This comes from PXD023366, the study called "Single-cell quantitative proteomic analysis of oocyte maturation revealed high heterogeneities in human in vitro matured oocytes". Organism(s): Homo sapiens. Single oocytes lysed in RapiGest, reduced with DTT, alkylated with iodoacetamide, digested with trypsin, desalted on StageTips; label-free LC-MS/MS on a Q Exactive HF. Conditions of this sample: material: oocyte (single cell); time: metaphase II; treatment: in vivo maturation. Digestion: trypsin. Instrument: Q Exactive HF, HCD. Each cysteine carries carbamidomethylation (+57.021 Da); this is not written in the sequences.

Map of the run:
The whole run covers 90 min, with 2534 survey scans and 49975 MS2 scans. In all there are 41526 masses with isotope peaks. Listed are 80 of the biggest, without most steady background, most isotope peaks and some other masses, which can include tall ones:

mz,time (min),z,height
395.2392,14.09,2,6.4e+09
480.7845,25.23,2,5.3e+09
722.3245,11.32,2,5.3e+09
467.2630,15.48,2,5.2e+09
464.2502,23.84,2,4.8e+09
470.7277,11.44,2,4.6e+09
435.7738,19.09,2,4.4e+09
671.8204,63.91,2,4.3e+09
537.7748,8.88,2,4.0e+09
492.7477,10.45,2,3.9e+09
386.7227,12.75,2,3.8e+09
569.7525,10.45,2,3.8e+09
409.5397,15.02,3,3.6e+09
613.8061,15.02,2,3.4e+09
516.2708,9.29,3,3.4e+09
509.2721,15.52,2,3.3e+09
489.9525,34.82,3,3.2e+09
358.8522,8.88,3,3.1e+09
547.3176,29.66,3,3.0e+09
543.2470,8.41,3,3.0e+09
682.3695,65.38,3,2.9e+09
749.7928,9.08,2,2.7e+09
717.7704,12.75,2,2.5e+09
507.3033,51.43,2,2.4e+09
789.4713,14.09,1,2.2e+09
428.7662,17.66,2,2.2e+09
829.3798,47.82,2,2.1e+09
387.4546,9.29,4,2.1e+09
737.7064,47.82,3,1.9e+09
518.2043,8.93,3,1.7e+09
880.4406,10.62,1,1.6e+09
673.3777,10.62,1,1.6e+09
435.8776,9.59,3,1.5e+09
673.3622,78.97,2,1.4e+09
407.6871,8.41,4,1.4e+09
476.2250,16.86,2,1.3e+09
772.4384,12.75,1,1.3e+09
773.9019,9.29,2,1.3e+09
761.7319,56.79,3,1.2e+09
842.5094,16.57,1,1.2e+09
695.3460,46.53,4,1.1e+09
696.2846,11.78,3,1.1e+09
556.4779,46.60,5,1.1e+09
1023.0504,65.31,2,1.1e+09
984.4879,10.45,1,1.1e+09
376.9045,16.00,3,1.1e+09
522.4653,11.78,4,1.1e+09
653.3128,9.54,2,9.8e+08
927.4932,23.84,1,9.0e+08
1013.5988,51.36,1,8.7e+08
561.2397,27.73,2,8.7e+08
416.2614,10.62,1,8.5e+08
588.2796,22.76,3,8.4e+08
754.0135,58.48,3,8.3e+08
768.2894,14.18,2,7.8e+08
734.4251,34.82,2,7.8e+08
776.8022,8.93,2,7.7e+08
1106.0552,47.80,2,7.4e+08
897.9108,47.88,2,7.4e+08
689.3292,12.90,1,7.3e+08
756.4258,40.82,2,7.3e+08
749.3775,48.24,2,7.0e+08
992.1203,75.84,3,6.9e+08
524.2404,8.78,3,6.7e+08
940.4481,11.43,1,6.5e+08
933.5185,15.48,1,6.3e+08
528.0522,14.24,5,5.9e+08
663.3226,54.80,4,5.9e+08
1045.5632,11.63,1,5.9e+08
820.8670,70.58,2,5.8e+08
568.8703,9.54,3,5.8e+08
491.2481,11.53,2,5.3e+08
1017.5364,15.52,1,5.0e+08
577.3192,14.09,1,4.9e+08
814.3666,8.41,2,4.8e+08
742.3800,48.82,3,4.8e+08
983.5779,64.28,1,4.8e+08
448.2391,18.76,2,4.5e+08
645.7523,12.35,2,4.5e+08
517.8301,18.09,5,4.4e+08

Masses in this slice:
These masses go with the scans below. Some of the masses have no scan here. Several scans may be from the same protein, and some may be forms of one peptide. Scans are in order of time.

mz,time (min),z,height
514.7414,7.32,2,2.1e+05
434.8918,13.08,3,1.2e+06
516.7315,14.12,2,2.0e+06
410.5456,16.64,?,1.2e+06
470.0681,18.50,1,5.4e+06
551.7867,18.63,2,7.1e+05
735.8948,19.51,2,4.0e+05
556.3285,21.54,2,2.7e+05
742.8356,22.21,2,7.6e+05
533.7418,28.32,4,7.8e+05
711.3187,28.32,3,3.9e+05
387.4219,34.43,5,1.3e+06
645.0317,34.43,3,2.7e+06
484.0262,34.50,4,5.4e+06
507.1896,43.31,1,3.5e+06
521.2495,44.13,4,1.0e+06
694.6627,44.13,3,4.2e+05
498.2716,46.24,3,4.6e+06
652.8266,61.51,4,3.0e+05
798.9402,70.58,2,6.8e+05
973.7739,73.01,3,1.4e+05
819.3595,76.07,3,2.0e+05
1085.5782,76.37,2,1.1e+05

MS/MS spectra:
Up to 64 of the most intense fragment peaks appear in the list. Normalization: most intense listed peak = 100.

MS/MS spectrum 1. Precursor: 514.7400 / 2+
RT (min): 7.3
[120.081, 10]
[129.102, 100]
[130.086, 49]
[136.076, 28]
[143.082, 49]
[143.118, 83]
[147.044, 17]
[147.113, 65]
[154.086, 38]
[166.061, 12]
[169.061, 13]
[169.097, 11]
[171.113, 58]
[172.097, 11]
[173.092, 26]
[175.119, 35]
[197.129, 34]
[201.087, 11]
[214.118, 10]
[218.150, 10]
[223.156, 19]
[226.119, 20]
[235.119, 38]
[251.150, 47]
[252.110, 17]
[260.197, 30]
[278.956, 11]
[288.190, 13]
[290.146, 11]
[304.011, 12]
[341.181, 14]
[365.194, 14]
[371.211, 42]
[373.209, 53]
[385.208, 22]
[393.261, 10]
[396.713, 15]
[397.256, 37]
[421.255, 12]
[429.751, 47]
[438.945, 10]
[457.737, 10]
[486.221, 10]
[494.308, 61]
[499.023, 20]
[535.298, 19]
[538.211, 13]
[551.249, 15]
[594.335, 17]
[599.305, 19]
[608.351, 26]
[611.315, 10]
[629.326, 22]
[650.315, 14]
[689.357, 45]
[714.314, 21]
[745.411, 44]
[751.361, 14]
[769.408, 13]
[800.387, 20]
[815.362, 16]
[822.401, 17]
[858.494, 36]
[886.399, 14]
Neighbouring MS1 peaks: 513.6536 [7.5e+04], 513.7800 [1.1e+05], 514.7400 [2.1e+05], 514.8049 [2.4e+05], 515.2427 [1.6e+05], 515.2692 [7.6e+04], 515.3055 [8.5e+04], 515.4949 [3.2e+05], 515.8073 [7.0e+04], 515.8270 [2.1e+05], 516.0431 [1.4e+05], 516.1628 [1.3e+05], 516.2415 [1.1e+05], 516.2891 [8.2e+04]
Leading candidate: AAATYEQM(+15.99)K (confidence 99%)
Assigned peaks:
129.102 → y(1)-H2O
130.086 → y(1)-NH3
136.076 → immonium Y
143.082 → b(2)
147.113 → y(1)
214.118 → b(3)
551.249 → y(4)
650.315 → y(5)-CH4SO
714.314 → y(5)
751.361 → y(6)-CH4SO
815.362 → y(6)
822.401 → y(7)-CH4SO
886.399 → y(7)
Likely co-fragmented peptide: AVLHNPHLK (2+, m/z 514.80): b(2) 171.113, y(2) 260.197, y(3) 397.256, b(4) 421.255, y(4) 494.308, b(5) 535.298, y(5) 608.351, y(6) 745.411, b(7) 769.408, y(7) 858.494

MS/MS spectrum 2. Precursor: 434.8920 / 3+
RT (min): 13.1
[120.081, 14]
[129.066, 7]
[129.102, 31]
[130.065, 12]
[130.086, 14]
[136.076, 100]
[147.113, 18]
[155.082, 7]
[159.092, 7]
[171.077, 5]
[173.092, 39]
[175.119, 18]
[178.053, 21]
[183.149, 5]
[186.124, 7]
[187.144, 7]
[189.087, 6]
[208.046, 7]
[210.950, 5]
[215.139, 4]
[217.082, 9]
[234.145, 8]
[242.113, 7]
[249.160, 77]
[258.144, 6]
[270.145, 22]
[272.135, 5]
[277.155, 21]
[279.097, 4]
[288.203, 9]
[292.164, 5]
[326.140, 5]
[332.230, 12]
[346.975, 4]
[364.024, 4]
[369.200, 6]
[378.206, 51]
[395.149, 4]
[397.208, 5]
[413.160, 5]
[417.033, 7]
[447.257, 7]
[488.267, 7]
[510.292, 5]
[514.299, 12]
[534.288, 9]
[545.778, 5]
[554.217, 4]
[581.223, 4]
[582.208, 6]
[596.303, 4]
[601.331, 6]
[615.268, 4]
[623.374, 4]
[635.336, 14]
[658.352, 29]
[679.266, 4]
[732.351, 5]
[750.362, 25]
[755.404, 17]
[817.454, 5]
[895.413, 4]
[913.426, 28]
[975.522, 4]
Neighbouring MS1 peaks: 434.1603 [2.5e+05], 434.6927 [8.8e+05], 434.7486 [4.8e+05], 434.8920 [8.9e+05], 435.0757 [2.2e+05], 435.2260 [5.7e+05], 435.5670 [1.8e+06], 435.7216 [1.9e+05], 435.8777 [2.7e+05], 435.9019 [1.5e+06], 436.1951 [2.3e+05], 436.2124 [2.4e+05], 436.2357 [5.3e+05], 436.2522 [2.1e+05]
Leading candidate: IYLYDTSN(+0.98)GKK (confidence 99%)
Assigned peaks:
129.102 → y(1)-H2O
130.086 → y(1)-NH3
136.076 → immonium Y
147.113 → y(1)
171.077 → internal TS-H2O
186.124 → internal GK
189.087 → internal TS
217.082 → internal DT
249.160 → a(2)
277.155 → b(2)
279.097 → internal YD
332.230 → y(3)
447.257 → y(4)
534.288 → y(5)
635.336 → y(6)
732.351 → y(7)-H2O
750.362 → y(7)
895.413 → y(8)-H2O
913.426 → y(8)

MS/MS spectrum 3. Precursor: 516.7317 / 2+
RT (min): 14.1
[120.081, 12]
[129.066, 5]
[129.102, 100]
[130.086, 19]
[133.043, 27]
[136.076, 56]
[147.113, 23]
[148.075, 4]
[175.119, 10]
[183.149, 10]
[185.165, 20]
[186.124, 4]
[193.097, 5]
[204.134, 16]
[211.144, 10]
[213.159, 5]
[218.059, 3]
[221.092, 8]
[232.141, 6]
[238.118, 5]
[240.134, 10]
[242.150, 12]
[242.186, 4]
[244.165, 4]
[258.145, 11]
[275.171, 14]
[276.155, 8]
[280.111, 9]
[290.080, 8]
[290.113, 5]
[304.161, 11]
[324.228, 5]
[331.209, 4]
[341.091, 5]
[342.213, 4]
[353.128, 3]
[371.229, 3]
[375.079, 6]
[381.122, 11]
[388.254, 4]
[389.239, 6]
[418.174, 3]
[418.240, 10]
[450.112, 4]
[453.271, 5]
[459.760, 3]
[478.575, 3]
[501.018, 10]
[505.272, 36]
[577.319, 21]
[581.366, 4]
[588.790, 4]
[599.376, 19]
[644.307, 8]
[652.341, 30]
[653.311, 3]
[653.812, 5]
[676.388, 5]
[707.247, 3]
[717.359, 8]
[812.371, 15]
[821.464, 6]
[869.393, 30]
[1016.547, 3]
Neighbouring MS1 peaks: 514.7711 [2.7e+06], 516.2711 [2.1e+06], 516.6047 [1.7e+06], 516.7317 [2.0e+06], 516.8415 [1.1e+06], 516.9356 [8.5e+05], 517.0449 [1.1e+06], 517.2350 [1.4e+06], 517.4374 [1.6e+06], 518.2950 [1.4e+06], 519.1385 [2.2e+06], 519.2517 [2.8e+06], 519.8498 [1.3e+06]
Leading candidate: YGCFSSVGR (confidence 99%)
Assigned peaks:
120.081 → immonium F
133.043 → immonium C(cam)
136.076 → immonium Y
175.119 → y(1)
193.097 → a(2)
221.092 → b(2)
232.141 → y(2)
331.209 → y(3)
353.128 → a(3)
381.122 → b(3)
418.240 → y(4)
505.272 → y(5)
652.341 → y(6)
812.371 → y(7)
869.393 → y(8)

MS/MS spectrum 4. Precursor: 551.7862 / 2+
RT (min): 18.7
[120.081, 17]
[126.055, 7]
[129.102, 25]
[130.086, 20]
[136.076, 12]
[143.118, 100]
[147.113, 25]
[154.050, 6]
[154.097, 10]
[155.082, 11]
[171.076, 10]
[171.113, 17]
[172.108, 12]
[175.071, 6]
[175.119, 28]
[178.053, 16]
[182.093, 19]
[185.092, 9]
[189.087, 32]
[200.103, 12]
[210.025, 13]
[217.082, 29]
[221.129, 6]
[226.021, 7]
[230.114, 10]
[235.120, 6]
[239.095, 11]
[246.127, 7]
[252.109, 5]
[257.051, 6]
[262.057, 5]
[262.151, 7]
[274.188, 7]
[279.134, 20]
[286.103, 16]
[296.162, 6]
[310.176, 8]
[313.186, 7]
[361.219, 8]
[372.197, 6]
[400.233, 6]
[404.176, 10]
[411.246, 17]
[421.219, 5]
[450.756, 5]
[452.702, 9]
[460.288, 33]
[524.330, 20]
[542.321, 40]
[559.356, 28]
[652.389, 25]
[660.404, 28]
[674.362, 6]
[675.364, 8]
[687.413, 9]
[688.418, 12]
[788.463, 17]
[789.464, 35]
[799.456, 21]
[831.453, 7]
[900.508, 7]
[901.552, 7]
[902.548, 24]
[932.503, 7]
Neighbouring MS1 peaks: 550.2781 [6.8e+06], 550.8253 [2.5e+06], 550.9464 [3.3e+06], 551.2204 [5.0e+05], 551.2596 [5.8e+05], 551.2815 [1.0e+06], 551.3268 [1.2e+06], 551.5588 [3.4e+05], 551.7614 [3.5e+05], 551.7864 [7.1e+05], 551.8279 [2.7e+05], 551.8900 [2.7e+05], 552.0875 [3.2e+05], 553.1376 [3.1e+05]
Leading candidate: DSTFQLHVR (confidence 99%)
Assigned peaks:
120.081 → immonium F
175.071 → a(2)
175.119 → y(1)
274.188 → y(2)
286.103 → b(3)-H2O
400.233 → y(6)(2+)
411.246 → y(3)
450.756 → y(7)(2+)
524.330 → y(4)
652.389 → y(5)
799.456 → y(6)
900.508 → y(7)

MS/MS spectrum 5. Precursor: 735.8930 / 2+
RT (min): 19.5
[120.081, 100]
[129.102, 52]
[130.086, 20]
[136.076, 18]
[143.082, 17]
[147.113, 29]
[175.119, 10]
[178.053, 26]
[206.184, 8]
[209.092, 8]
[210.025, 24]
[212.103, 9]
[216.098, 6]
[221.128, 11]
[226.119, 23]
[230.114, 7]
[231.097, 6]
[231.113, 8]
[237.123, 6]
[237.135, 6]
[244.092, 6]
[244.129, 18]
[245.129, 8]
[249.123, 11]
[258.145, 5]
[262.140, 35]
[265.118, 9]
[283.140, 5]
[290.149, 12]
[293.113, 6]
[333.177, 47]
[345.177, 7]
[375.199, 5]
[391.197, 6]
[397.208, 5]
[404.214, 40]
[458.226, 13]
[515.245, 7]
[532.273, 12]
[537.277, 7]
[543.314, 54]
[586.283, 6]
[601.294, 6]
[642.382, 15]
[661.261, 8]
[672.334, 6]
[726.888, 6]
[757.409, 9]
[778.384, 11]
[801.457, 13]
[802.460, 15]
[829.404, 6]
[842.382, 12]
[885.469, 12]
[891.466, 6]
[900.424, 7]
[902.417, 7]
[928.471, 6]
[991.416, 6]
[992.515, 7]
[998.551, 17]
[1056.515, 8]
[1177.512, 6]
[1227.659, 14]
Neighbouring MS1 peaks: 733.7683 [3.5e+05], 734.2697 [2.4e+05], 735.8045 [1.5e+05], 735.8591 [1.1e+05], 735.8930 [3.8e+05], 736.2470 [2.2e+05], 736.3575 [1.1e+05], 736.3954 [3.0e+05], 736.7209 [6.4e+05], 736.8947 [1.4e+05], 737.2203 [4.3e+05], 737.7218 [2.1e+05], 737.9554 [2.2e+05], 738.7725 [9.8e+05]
Leading candidate: DKTQLQDVPLGEK (confidence 99%)
Assigned peaks:
129.102 → y(1)-H2O
130.086 → y(1)-NH3
147.113 → y(1)
226.119 → b(2)-H2O
244.129 → b(2)
258.145 → y(2)-H2O
333.177 → y(3)
345.177 → b(3)
397.208 → internal PLGE
543.314 → y(5)
642.382 → y(6)
726.888 → prec-H2O(2+)
757.409 → y(7)
829.404 → b(7)
885.469 → y(8)
928.471 → b(8)
998.551 → y(9)
1227.659 → y(11)

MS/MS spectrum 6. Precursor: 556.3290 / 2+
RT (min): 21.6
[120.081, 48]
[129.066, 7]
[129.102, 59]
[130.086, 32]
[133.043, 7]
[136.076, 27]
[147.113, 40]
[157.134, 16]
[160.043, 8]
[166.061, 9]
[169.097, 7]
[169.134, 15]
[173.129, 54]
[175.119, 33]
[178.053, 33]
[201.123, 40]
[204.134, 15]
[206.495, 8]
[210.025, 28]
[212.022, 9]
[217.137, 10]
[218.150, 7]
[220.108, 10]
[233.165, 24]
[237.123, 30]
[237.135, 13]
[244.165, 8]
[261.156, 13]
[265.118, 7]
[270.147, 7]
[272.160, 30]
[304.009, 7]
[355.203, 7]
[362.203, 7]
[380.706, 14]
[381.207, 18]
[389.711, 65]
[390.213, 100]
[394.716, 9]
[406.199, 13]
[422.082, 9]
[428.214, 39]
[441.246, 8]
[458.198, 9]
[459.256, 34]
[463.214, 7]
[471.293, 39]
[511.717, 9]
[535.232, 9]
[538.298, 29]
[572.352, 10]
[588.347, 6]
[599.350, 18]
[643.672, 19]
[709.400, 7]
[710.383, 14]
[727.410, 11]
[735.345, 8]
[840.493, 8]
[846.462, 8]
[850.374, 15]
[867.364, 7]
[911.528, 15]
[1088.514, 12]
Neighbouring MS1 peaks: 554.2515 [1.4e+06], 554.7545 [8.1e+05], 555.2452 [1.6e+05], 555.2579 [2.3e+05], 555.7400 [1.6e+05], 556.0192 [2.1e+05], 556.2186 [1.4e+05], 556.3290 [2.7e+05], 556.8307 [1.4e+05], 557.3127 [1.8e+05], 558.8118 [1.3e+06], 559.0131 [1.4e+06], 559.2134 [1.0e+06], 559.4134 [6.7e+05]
Leading candidate: TVAIQGAPGIGK (confidence 99%)
Assigned peaks:
129.102 → y(1)-H2O
130.086 → y(1)-NH3
147.113 → y(1)
173.129 → a(2)
201.123 → b(2)
204.134 → y(2)
244.165 → a(3)
272.160 → b(3)
471.293 → y(5)
599.350 → y(7)
710.383 → y(8)-NH3
727.410 → y(8)
840.493 → y(9)
911.528 → y(10)

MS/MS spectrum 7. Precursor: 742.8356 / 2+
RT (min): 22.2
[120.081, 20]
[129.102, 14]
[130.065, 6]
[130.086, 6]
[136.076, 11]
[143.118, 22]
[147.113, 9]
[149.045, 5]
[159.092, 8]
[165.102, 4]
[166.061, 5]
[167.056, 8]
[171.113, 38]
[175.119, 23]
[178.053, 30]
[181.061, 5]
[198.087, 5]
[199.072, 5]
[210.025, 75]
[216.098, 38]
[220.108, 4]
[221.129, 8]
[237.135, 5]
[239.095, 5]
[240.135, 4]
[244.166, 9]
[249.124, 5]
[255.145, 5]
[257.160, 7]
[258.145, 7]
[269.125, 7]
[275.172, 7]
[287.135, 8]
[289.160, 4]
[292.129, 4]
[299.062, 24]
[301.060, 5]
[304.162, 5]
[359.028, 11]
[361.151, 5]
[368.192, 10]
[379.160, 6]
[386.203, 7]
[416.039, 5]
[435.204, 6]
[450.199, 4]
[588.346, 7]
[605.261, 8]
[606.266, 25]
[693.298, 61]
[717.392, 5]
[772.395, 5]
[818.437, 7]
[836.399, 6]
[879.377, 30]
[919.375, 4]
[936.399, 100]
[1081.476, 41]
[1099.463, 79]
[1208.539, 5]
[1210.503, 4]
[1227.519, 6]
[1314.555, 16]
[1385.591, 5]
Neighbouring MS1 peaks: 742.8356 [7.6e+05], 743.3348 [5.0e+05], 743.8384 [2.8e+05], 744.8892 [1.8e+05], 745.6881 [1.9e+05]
Leading candidate: VASQYGWSGNMER (confidence 99%)
Assigned peaks:
136.076 → immonium Y
143.118 → a(2)
159.092 → immonium W
171.113 → b(2)
175.119 → y(1)
198.087 → internal SQ-H2O
216.098 → internal SQ
240.135 → b(3)-H2O
258.145 → b(3)
287.135 → y(2)-NH3
292.129 → internal QY
304.162 → y(2)
361.151 → internal SQY-H2O
368.192 → b(4)-H2O
379.160 → internal SQY
386.203 → b(4)
435.204 → y(3)
450.199 → internal ASQY
605.261 → y(10)-H2O(2+)
606.266 → y(5)
693.298 → y(6)
879.377 → y(7)
919.375 → y(8)-NH3
936.399 → y(8)
1099.463 → y(9)
1210.503 → y(10)-NH3
1227.519 → y(10)
1314.555 → y(11)
1385.591 → y(12)

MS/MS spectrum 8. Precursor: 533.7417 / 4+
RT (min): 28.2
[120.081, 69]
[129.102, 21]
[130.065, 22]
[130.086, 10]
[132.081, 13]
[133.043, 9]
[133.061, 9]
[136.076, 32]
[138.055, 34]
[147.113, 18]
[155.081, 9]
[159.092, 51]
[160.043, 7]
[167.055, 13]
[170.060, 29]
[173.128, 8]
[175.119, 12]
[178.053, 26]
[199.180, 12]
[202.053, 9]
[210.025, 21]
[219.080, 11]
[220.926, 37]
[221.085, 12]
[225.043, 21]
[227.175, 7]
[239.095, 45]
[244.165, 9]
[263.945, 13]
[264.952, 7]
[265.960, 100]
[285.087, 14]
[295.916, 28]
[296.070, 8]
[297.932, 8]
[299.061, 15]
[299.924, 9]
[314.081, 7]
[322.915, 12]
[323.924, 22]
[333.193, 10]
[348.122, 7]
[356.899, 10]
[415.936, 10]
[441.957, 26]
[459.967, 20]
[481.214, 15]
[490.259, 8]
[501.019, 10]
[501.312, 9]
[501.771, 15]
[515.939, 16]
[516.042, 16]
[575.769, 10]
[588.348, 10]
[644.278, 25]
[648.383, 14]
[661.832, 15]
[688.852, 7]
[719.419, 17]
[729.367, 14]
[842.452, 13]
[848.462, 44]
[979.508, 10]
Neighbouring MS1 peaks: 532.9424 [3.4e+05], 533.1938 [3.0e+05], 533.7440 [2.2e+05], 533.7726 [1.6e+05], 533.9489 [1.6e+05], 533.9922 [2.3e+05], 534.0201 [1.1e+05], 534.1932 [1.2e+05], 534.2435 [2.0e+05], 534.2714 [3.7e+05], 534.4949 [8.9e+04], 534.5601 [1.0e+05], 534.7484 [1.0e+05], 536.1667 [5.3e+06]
Leading candidate: WDCSNFTNQHLGTHTWK (confidence 90%)
Assigned peaks:
120.081 → immonium F
129.102 → y(1)-H2O
130.086 → y(1)-NH3
133.043 → immonium C(cam)
147.113 → y(1)
159.092 → immonium W
333.193 → y(2)
490.259 → y(8)(2+)
661.832 → y(11)(2+)
729.367 → y(6)
842.452 → y(7)
979.508 → y(8)

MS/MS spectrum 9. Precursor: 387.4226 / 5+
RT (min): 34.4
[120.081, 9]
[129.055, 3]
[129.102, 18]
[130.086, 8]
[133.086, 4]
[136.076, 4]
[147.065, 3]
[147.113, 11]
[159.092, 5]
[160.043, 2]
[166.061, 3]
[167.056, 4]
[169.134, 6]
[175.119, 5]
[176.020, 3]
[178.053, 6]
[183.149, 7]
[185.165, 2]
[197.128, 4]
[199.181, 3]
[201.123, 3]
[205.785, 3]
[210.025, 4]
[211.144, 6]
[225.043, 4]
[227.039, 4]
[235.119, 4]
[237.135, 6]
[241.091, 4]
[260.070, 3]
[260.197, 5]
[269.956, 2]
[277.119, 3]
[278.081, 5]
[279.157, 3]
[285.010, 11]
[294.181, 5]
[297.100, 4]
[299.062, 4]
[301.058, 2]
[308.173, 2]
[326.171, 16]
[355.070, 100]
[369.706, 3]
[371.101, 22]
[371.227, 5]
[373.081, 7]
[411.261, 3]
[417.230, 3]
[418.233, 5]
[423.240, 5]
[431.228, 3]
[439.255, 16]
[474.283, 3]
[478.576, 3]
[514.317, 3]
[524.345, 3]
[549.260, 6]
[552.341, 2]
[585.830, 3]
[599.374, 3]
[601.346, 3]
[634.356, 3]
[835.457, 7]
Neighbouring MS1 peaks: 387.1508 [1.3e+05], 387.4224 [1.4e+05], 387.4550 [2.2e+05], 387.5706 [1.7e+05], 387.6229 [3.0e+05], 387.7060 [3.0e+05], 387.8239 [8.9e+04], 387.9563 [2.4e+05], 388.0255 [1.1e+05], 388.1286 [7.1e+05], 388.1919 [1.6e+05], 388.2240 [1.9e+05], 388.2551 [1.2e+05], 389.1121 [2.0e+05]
Leading candidate: LPLDINPVVHPHGHIFK (confidence 99%)
Assigned peaks:
120.081 → immonium F
129.102 → y(1)-H2O
130.086 → y(1)-NH3
147.113 → y(1)
183.149 → a(2)
211.144 → b(2)
279.157 → y(7)(3+)
294.181 → y(2)
308.173 → internal GHI
326.171 → internal PLD
369.706 → y(6)(2+)
411.261 → a(4)
418.233 → y(7)(2+)
423.240 → y(11)(3+)
439.255 → b(4)
524.345 → a(5)
552.341 → b(5)
585.830 → y(10)(2+)
601.346 → y(5)
634.356 → y(11)(2+)
835.457 → y(7)

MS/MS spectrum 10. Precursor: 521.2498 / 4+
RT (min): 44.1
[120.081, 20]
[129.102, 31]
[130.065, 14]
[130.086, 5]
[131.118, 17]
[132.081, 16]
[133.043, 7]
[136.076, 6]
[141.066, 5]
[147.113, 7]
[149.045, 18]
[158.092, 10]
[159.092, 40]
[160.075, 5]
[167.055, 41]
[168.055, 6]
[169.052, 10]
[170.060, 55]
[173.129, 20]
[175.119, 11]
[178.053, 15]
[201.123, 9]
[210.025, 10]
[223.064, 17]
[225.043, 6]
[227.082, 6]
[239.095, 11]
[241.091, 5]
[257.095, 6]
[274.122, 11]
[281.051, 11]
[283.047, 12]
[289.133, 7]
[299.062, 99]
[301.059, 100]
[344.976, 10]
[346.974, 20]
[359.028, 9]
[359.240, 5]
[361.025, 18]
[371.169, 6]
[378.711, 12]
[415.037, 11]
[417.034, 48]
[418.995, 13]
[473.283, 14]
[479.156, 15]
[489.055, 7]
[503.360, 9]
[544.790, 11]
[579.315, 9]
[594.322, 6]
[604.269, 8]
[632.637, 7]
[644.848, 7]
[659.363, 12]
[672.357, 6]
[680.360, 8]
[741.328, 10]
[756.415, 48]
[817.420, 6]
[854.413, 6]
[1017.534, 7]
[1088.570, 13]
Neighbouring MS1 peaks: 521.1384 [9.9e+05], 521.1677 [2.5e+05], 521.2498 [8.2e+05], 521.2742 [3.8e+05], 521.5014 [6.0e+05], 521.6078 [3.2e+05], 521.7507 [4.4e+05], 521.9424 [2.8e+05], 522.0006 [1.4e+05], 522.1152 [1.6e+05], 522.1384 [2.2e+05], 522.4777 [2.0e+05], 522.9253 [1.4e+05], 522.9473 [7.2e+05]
Leading candidate: WGEDNHWICKPWNLAR (confidence 99%)
Assigned peaks:
133.043 → immonium C(cam)
158.092 → y(1)-NH3
159.092 → immonium W
175.119 → y(1)
359.240 → y(3)
378.711 → y(6)(2+)
473.283 → y(4)
579.315 → y(9)(2+)
632.637 → y(15)(3+)
659.363 → y(5)
672.357 → y(10)(2+)
756.415 → y(6)

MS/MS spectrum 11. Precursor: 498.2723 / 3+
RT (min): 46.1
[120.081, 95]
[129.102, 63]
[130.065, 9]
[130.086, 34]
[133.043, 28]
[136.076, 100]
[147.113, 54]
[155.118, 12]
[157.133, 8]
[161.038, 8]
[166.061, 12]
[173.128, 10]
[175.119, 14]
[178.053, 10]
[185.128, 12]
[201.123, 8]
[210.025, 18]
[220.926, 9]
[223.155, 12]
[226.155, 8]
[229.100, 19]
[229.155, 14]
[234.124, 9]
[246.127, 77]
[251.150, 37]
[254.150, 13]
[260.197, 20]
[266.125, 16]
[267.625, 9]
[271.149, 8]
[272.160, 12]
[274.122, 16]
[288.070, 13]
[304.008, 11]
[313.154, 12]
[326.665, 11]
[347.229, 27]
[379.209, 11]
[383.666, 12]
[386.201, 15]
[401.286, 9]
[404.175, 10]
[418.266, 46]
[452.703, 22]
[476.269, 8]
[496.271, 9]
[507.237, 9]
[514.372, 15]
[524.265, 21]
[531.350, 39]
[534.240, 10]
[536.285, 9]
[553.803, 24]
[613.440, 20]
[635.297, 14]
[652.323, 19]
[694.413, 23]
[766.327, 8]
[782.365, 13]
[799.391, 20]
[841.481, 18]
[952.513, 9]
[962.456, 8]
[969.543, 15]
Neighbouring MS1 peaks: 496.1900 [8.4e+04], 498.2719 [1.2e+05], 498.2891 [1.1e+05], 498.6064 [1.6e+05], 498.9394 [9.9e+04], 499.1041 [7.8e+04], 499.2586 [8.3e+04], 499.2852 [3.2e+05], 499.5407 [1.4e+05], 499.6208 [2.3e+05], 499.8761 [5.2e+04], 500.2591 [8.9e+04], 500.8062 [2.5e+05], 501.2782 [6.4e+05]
Leading candidate: CLLHQFYLASLK (confidence 99%)
Assigned peaks:
120.081 → immonium F
129.102 → y(1)-H2O
130.086 → y(1)-NH3
133.043 → a(1)
136.076 → immonium Y
147.113 → y(1)
157.133 → internal LA-CO
185.128 → internal LA
201.123 → y(4)-NH3(2+)
223.155 → internal LH-CO
246.127 → a(2)
251.150 → internal LH
254.150 → internal LAS-H2O
260.197 → y(2)
266.125 → internal HQ
272.160 → internal LAS
274.122 → b(2)
326.665 → b(5)(2+)
347.229 → y(3)
379.209 → internal LHQ
418.266 → y(4)
476.269 → y(8)-H2O(2+)
496.271 → a(4)
524.265 → b(4)
531.350 → y(5)
553.803 → y(9)(2+)
635.297 → b(5)-NH3
652.323 → b(5)
694.413 → y(6)
782.365 → b(6)-NH3
799.391 → b(6)
841.481 → y(7)
952.513 → y(8)-NH3
962.456 → b(7)
969.543 → y(8)

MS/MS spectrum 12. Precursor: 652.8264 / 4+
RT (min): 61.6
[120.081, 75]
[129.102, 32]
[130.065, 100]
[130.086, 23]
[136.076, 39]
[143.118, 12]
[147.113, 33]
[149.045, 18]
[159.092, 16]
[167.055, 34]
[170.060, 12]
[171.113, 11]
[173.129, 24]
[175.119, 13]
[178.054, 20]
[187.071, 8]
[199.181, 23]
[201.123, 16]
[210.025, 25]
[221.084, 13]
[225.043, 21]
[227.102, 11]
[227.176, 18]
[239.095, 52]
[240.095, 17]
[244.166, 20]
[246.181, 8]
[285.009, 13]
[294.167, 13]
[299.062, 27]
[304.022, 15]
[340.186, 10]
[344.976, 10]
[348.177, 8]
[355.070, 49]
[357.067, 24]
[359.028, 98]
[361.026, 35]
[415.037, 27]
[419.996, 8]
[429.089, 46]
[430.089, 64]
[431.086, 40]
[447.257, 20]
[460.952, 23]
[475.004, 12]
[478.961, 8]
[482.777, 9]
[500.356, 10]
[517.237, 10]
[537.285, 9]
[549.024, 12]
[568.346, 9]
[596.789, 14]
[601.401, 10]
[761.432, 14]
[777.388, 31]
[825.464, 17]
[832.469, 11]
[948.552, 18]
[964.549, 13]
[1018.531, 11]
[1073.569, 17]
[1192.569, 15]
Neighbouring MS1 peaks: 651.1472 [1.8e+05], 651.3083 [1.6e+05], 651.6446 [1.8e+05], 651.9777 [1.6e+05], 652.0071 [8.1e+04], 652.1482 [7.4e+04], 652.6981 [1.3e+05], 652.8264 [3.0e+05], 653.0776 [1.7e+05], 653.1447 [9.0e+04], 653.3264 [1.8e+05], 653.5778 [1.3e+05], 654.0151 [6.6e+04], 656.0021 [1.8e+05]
Leading candidate: LSQERPGVLLNQFPCENLLTVK + an iron(III) ion in place of three protons (+52.911 Da) (site open) (confidence 40%)
Assigned peaks:
120.081 → immonium F
129.102 → y(1)-H2O
130.086 → y(1)-NH3
147.113 → y(1)
173.129 → a(2)
201.123 → b(2)
246.181 → y(2)
517.237 → b(9)(2+)
537.285 → y(9)(2+)
1073.569 → y(9)

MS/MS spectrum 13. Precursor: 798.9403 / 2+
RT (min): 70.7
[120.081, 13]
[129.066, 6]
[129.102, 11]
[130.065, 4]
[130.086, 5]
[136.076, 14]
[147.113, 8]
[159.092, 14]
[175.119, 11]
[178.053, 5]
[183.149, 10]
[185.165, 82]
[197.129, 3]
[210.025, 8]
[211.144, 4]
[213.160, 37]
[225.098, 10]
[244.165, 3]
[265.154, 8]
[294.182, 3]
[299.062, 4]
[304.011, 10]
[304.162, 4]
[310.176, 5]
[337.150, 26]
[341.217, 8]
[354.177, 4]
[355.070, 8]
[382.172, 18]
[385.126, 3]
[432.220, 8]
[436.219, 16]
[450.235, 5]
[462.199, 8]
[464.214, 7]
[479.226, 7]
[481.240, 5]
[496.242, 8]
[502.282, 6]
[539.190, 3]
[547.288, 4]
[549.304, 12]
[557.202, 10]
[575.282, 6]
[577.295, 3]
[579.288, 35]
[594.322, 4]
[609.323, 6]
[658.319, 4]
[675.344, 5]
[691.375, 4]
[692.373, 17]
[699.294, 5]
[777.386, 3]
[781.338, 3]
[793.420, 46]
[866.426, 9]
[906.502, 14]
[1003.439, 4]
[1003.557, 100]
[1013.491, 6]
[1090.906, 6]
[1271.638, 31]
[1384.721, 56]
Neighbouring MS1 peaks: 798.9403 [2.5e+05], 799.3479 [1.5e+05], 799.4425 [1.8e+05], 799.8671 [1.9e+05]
Leading candidate: LVIN(-17.03)GNPITIFQER (confidence 35%); else LVINGN(-17.03)PITIFQER (confidence 35%)
Positional isomers that this scan does not fully resolve.
Assigned peaks, taking the likeliest candidate:
120.081 → immonium F
175.119 → y(1)
183.149 → internal PI-CO
185.165 → a(2)
211.144 → internal PI
213.160 → b(2)
304.162 → y(2)
310.176 → internal VIN(-17.03)
382.172 → internal IN(-17.03)GN
432.220 → y(3)
502.282 → y(8)(2+)
577.295 → b(6)-NH3
579.288 → y(4)
594.322 → b(6)
675.344 → y(5)-NH3
691.375 → b(7)
692.373 → y(5)
793.420 → y(6)
906.502 → y(7)
1003.557 → y(8)
1271.638 → y(11)
1384.721 → y(12)

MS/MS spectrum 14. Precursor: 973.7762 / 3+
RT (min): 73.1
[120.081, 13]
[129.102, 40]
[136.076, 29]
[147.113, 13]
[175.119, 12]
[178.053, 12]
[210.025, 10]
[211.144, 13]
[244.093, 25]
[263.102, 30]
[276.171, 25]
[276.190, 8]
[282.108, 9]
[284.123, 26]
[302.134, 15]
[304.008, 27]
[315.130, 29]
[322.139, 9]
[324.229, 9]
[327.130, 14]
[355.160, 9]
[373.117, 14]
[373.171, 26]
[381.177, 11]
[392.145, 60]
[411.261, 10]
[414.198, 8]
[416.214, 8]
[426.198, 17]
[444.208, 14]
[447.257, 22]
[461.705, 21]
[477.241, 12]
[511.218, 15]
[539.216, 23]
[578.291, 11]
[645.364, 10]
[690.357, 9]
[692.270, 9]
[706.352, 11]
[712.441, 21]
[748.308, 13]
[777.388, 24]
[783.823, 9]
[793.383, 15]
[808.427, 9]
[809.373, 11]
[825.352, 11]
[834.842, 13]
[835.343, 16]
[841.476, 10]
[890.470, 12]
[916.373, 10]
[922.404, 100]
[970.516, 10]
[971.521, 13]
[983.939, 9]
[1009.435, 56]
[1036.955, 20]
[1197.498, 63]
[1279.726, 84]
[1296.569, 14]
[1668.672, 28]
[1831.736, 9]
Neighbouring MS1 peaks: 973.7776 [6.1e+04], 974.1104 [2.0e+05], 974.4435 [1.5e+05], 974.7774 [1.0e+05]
Leading candidate: DSVAAPLLSAYYPDCVGMSPSCTSTNR (confidence 99%)
Assigned peaks:
136.076 → immonium Y
175.119 → y(1)
284.123 → b(3)-H2O
302.134 → b(3)
322.139 → internal SAY
324.229 → internal PLL
355.160 → b(4)-H2O
373.117 → internal PDC
373.171 → b(4)
411.261 → internal PLLS
416.214 → a(5)
426.198 → b(5)-H2O
444.208 → b(5)
461.705 → y(8)(2+)
477.241 → y(4)
539.216 → internal YYPD
578.291 → y(5)
645.364 → internal PLLSAY
825.352 → y(7)
834.842 → y(15)(2+)
835.343 → y(15)(2+) isotope
916.373 → y(16)(2+)
922.404 → y(8)
1009.435 → y(9)
1197.498 → y(11)
1296.569 → y(12)
1668.672 → y(15)
1831.736 → y(16)

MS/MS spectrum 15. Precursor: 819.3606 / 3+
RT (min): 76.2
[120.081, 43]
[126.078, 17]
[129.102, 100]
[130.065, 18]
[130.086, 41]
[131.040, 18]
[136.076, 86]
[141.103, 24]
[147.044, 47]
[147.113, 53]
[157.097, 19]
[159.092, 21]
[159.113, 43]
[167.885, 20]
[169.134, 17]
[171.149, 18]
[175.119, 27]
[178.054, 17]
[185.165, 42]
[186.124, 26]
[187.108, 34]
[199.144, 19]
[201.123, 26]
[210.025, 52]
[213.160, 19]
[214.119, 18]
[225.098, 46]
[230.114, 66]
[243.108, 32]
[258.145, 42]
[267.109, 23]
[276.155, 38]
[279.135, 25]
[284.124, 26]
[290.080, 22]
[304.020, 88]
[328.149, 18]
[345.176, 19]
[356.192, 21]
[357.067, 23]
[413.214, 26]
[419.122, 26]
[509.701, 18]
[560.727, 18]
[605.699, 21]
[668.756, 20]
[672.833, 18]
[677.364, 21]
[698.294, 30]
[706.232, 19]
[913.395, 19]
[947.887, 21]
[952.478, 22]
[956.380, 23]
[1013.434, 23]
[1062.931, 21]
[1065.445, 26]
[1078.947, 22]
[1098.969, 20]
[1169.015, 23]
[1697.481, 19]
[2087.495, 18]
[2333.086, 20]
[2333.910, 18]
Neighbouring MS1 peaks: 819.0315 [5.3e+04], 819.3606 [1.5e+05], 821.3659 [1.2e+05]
Leading candidate: unassigned

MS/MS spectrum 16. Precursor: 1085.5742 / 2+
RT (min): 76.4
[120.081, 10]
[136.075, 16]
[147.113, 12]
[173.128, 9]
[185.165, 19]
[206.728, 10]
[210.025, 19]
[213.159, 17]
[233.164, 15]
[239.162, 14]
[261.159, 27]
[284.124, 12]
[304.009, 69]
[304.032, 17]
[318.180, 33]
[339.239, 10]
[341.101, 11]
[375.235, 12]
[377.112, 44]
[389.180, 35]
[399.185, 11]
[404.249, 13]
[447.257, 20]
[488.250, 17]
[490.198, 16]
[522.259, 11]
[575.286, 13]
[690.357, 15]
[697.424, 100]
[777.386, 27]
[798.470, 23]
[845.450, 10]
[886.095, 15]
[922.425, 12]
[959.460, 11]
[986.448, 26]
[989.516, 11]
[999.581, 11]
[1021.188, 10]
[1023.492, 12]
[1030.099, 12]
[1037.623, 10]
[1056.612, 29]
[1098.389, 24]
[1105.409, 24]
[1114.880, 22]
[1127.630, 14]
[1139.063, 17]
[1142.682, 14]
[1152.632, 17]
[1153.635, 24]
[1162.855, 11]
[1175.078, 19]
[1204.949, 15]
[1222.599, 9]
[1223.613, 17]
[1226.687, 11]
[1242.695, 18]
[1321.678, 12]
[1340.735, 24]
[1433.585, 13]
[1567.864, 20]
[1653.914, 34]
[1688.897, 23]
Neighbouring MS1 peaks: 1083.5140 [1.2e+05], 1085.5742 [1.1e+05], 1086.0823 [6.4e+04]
Leading candidate: NDM(+15.99)LLNINVESLTPPVASVK (confidence 99%)
Assigned peaks:
147.113 → y(1)
377.112 → b(3)
404.249 → y(4)
488.250 → internal M(+15.99)LLN
490.198 → b(4)
697.424 → y(7)
798.470 → y(8)
1127.630 → y(11)
1226.687 → y(12)
1340.735 → y(13)
1567.864 → y(15)

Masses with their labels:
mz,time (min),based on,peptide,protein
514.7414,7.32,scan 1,AAATYEQM(+15.99)K,DHRS11
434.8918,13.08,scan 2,IYLYDTSN(+0.98)GKK,TDRKH
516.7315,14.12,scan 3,YGCFSSVGR,ASTL
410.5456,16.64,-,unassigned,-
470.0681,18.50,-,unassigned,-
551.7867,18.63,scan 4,DSTFQLHVR,ZP1
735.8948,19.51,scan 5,DKTQLQDVPLGEK,KDM1B
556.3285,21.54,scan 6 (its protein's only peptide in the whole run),TVAIQGAPGIGK,NLRP8 (rests on one peptide)
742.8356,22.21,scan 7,VASQYGWSGNMER,HSP90B1 (or a close relative)
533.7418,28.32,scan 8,WDCSNFTNQHLGTHTWK,FBXW12
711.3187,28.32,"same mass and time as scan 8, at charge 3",WDCSNFTNQHLGTHTWK,FBXW12
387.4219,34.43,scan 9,LPLDINPVVHPHGHIFK,TTLL12
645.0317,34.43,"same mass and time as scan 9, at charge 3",LPLDINPVVHPHGHIFK,TTLL12
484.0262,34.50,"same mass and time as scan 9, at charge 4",LPLDINPVVHPHGHIFK,TTLL12
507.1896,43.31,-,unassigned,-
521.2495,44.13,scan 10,WGEDNHWICKPWNLAR,TTLL12
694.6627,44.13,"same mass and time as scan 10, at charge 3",WGEDNHWICKPWNLAR,TTLL12
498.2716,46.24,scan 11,CLLHQFYLASLK,ZP2
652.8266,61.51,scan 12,"LSQERPGVLLNQFPCENLLTVK and an iron(III) ion in place of three protons (+52.911 Da), position not fixed by the fragments (only a guess)","TTLL12, if the peptide is right"
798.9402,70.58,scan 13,LVIN(-17.03)GNPITIFQER (only a guess),"GAPDH, if the peptide is right"
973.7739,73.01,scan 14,DSVAAPLLSAYYPDCVGMSPSCTSTNR,KDM1B
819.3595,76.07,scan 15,unassigned,-
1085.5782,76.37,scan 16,NDM(+15.99)LLNINVESLTPPVASVK,ZP2

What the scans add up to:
- Scans 5 and 14: 2 peptides of Lysine-specific histone demethylase 2 (KDM1B, Q8NB78). These scans cover residues 213-239 and 500-512 of its 822 residues.
- Scans 9 and 10: 2 peptides of Tubulin--tyrosine ligase-like protein 12 (TTLL12, Q14166). These scans cover residues 290-306 and 410-425 of its 644 residues. Scan 12 may belong here too.
- Scans 11 and 16: 2 peptides of Zona pellucida sperm-binding protein 2 (ZP2, Q05996). These scans cover residues 329-340 and 470-489 of its 745 residues.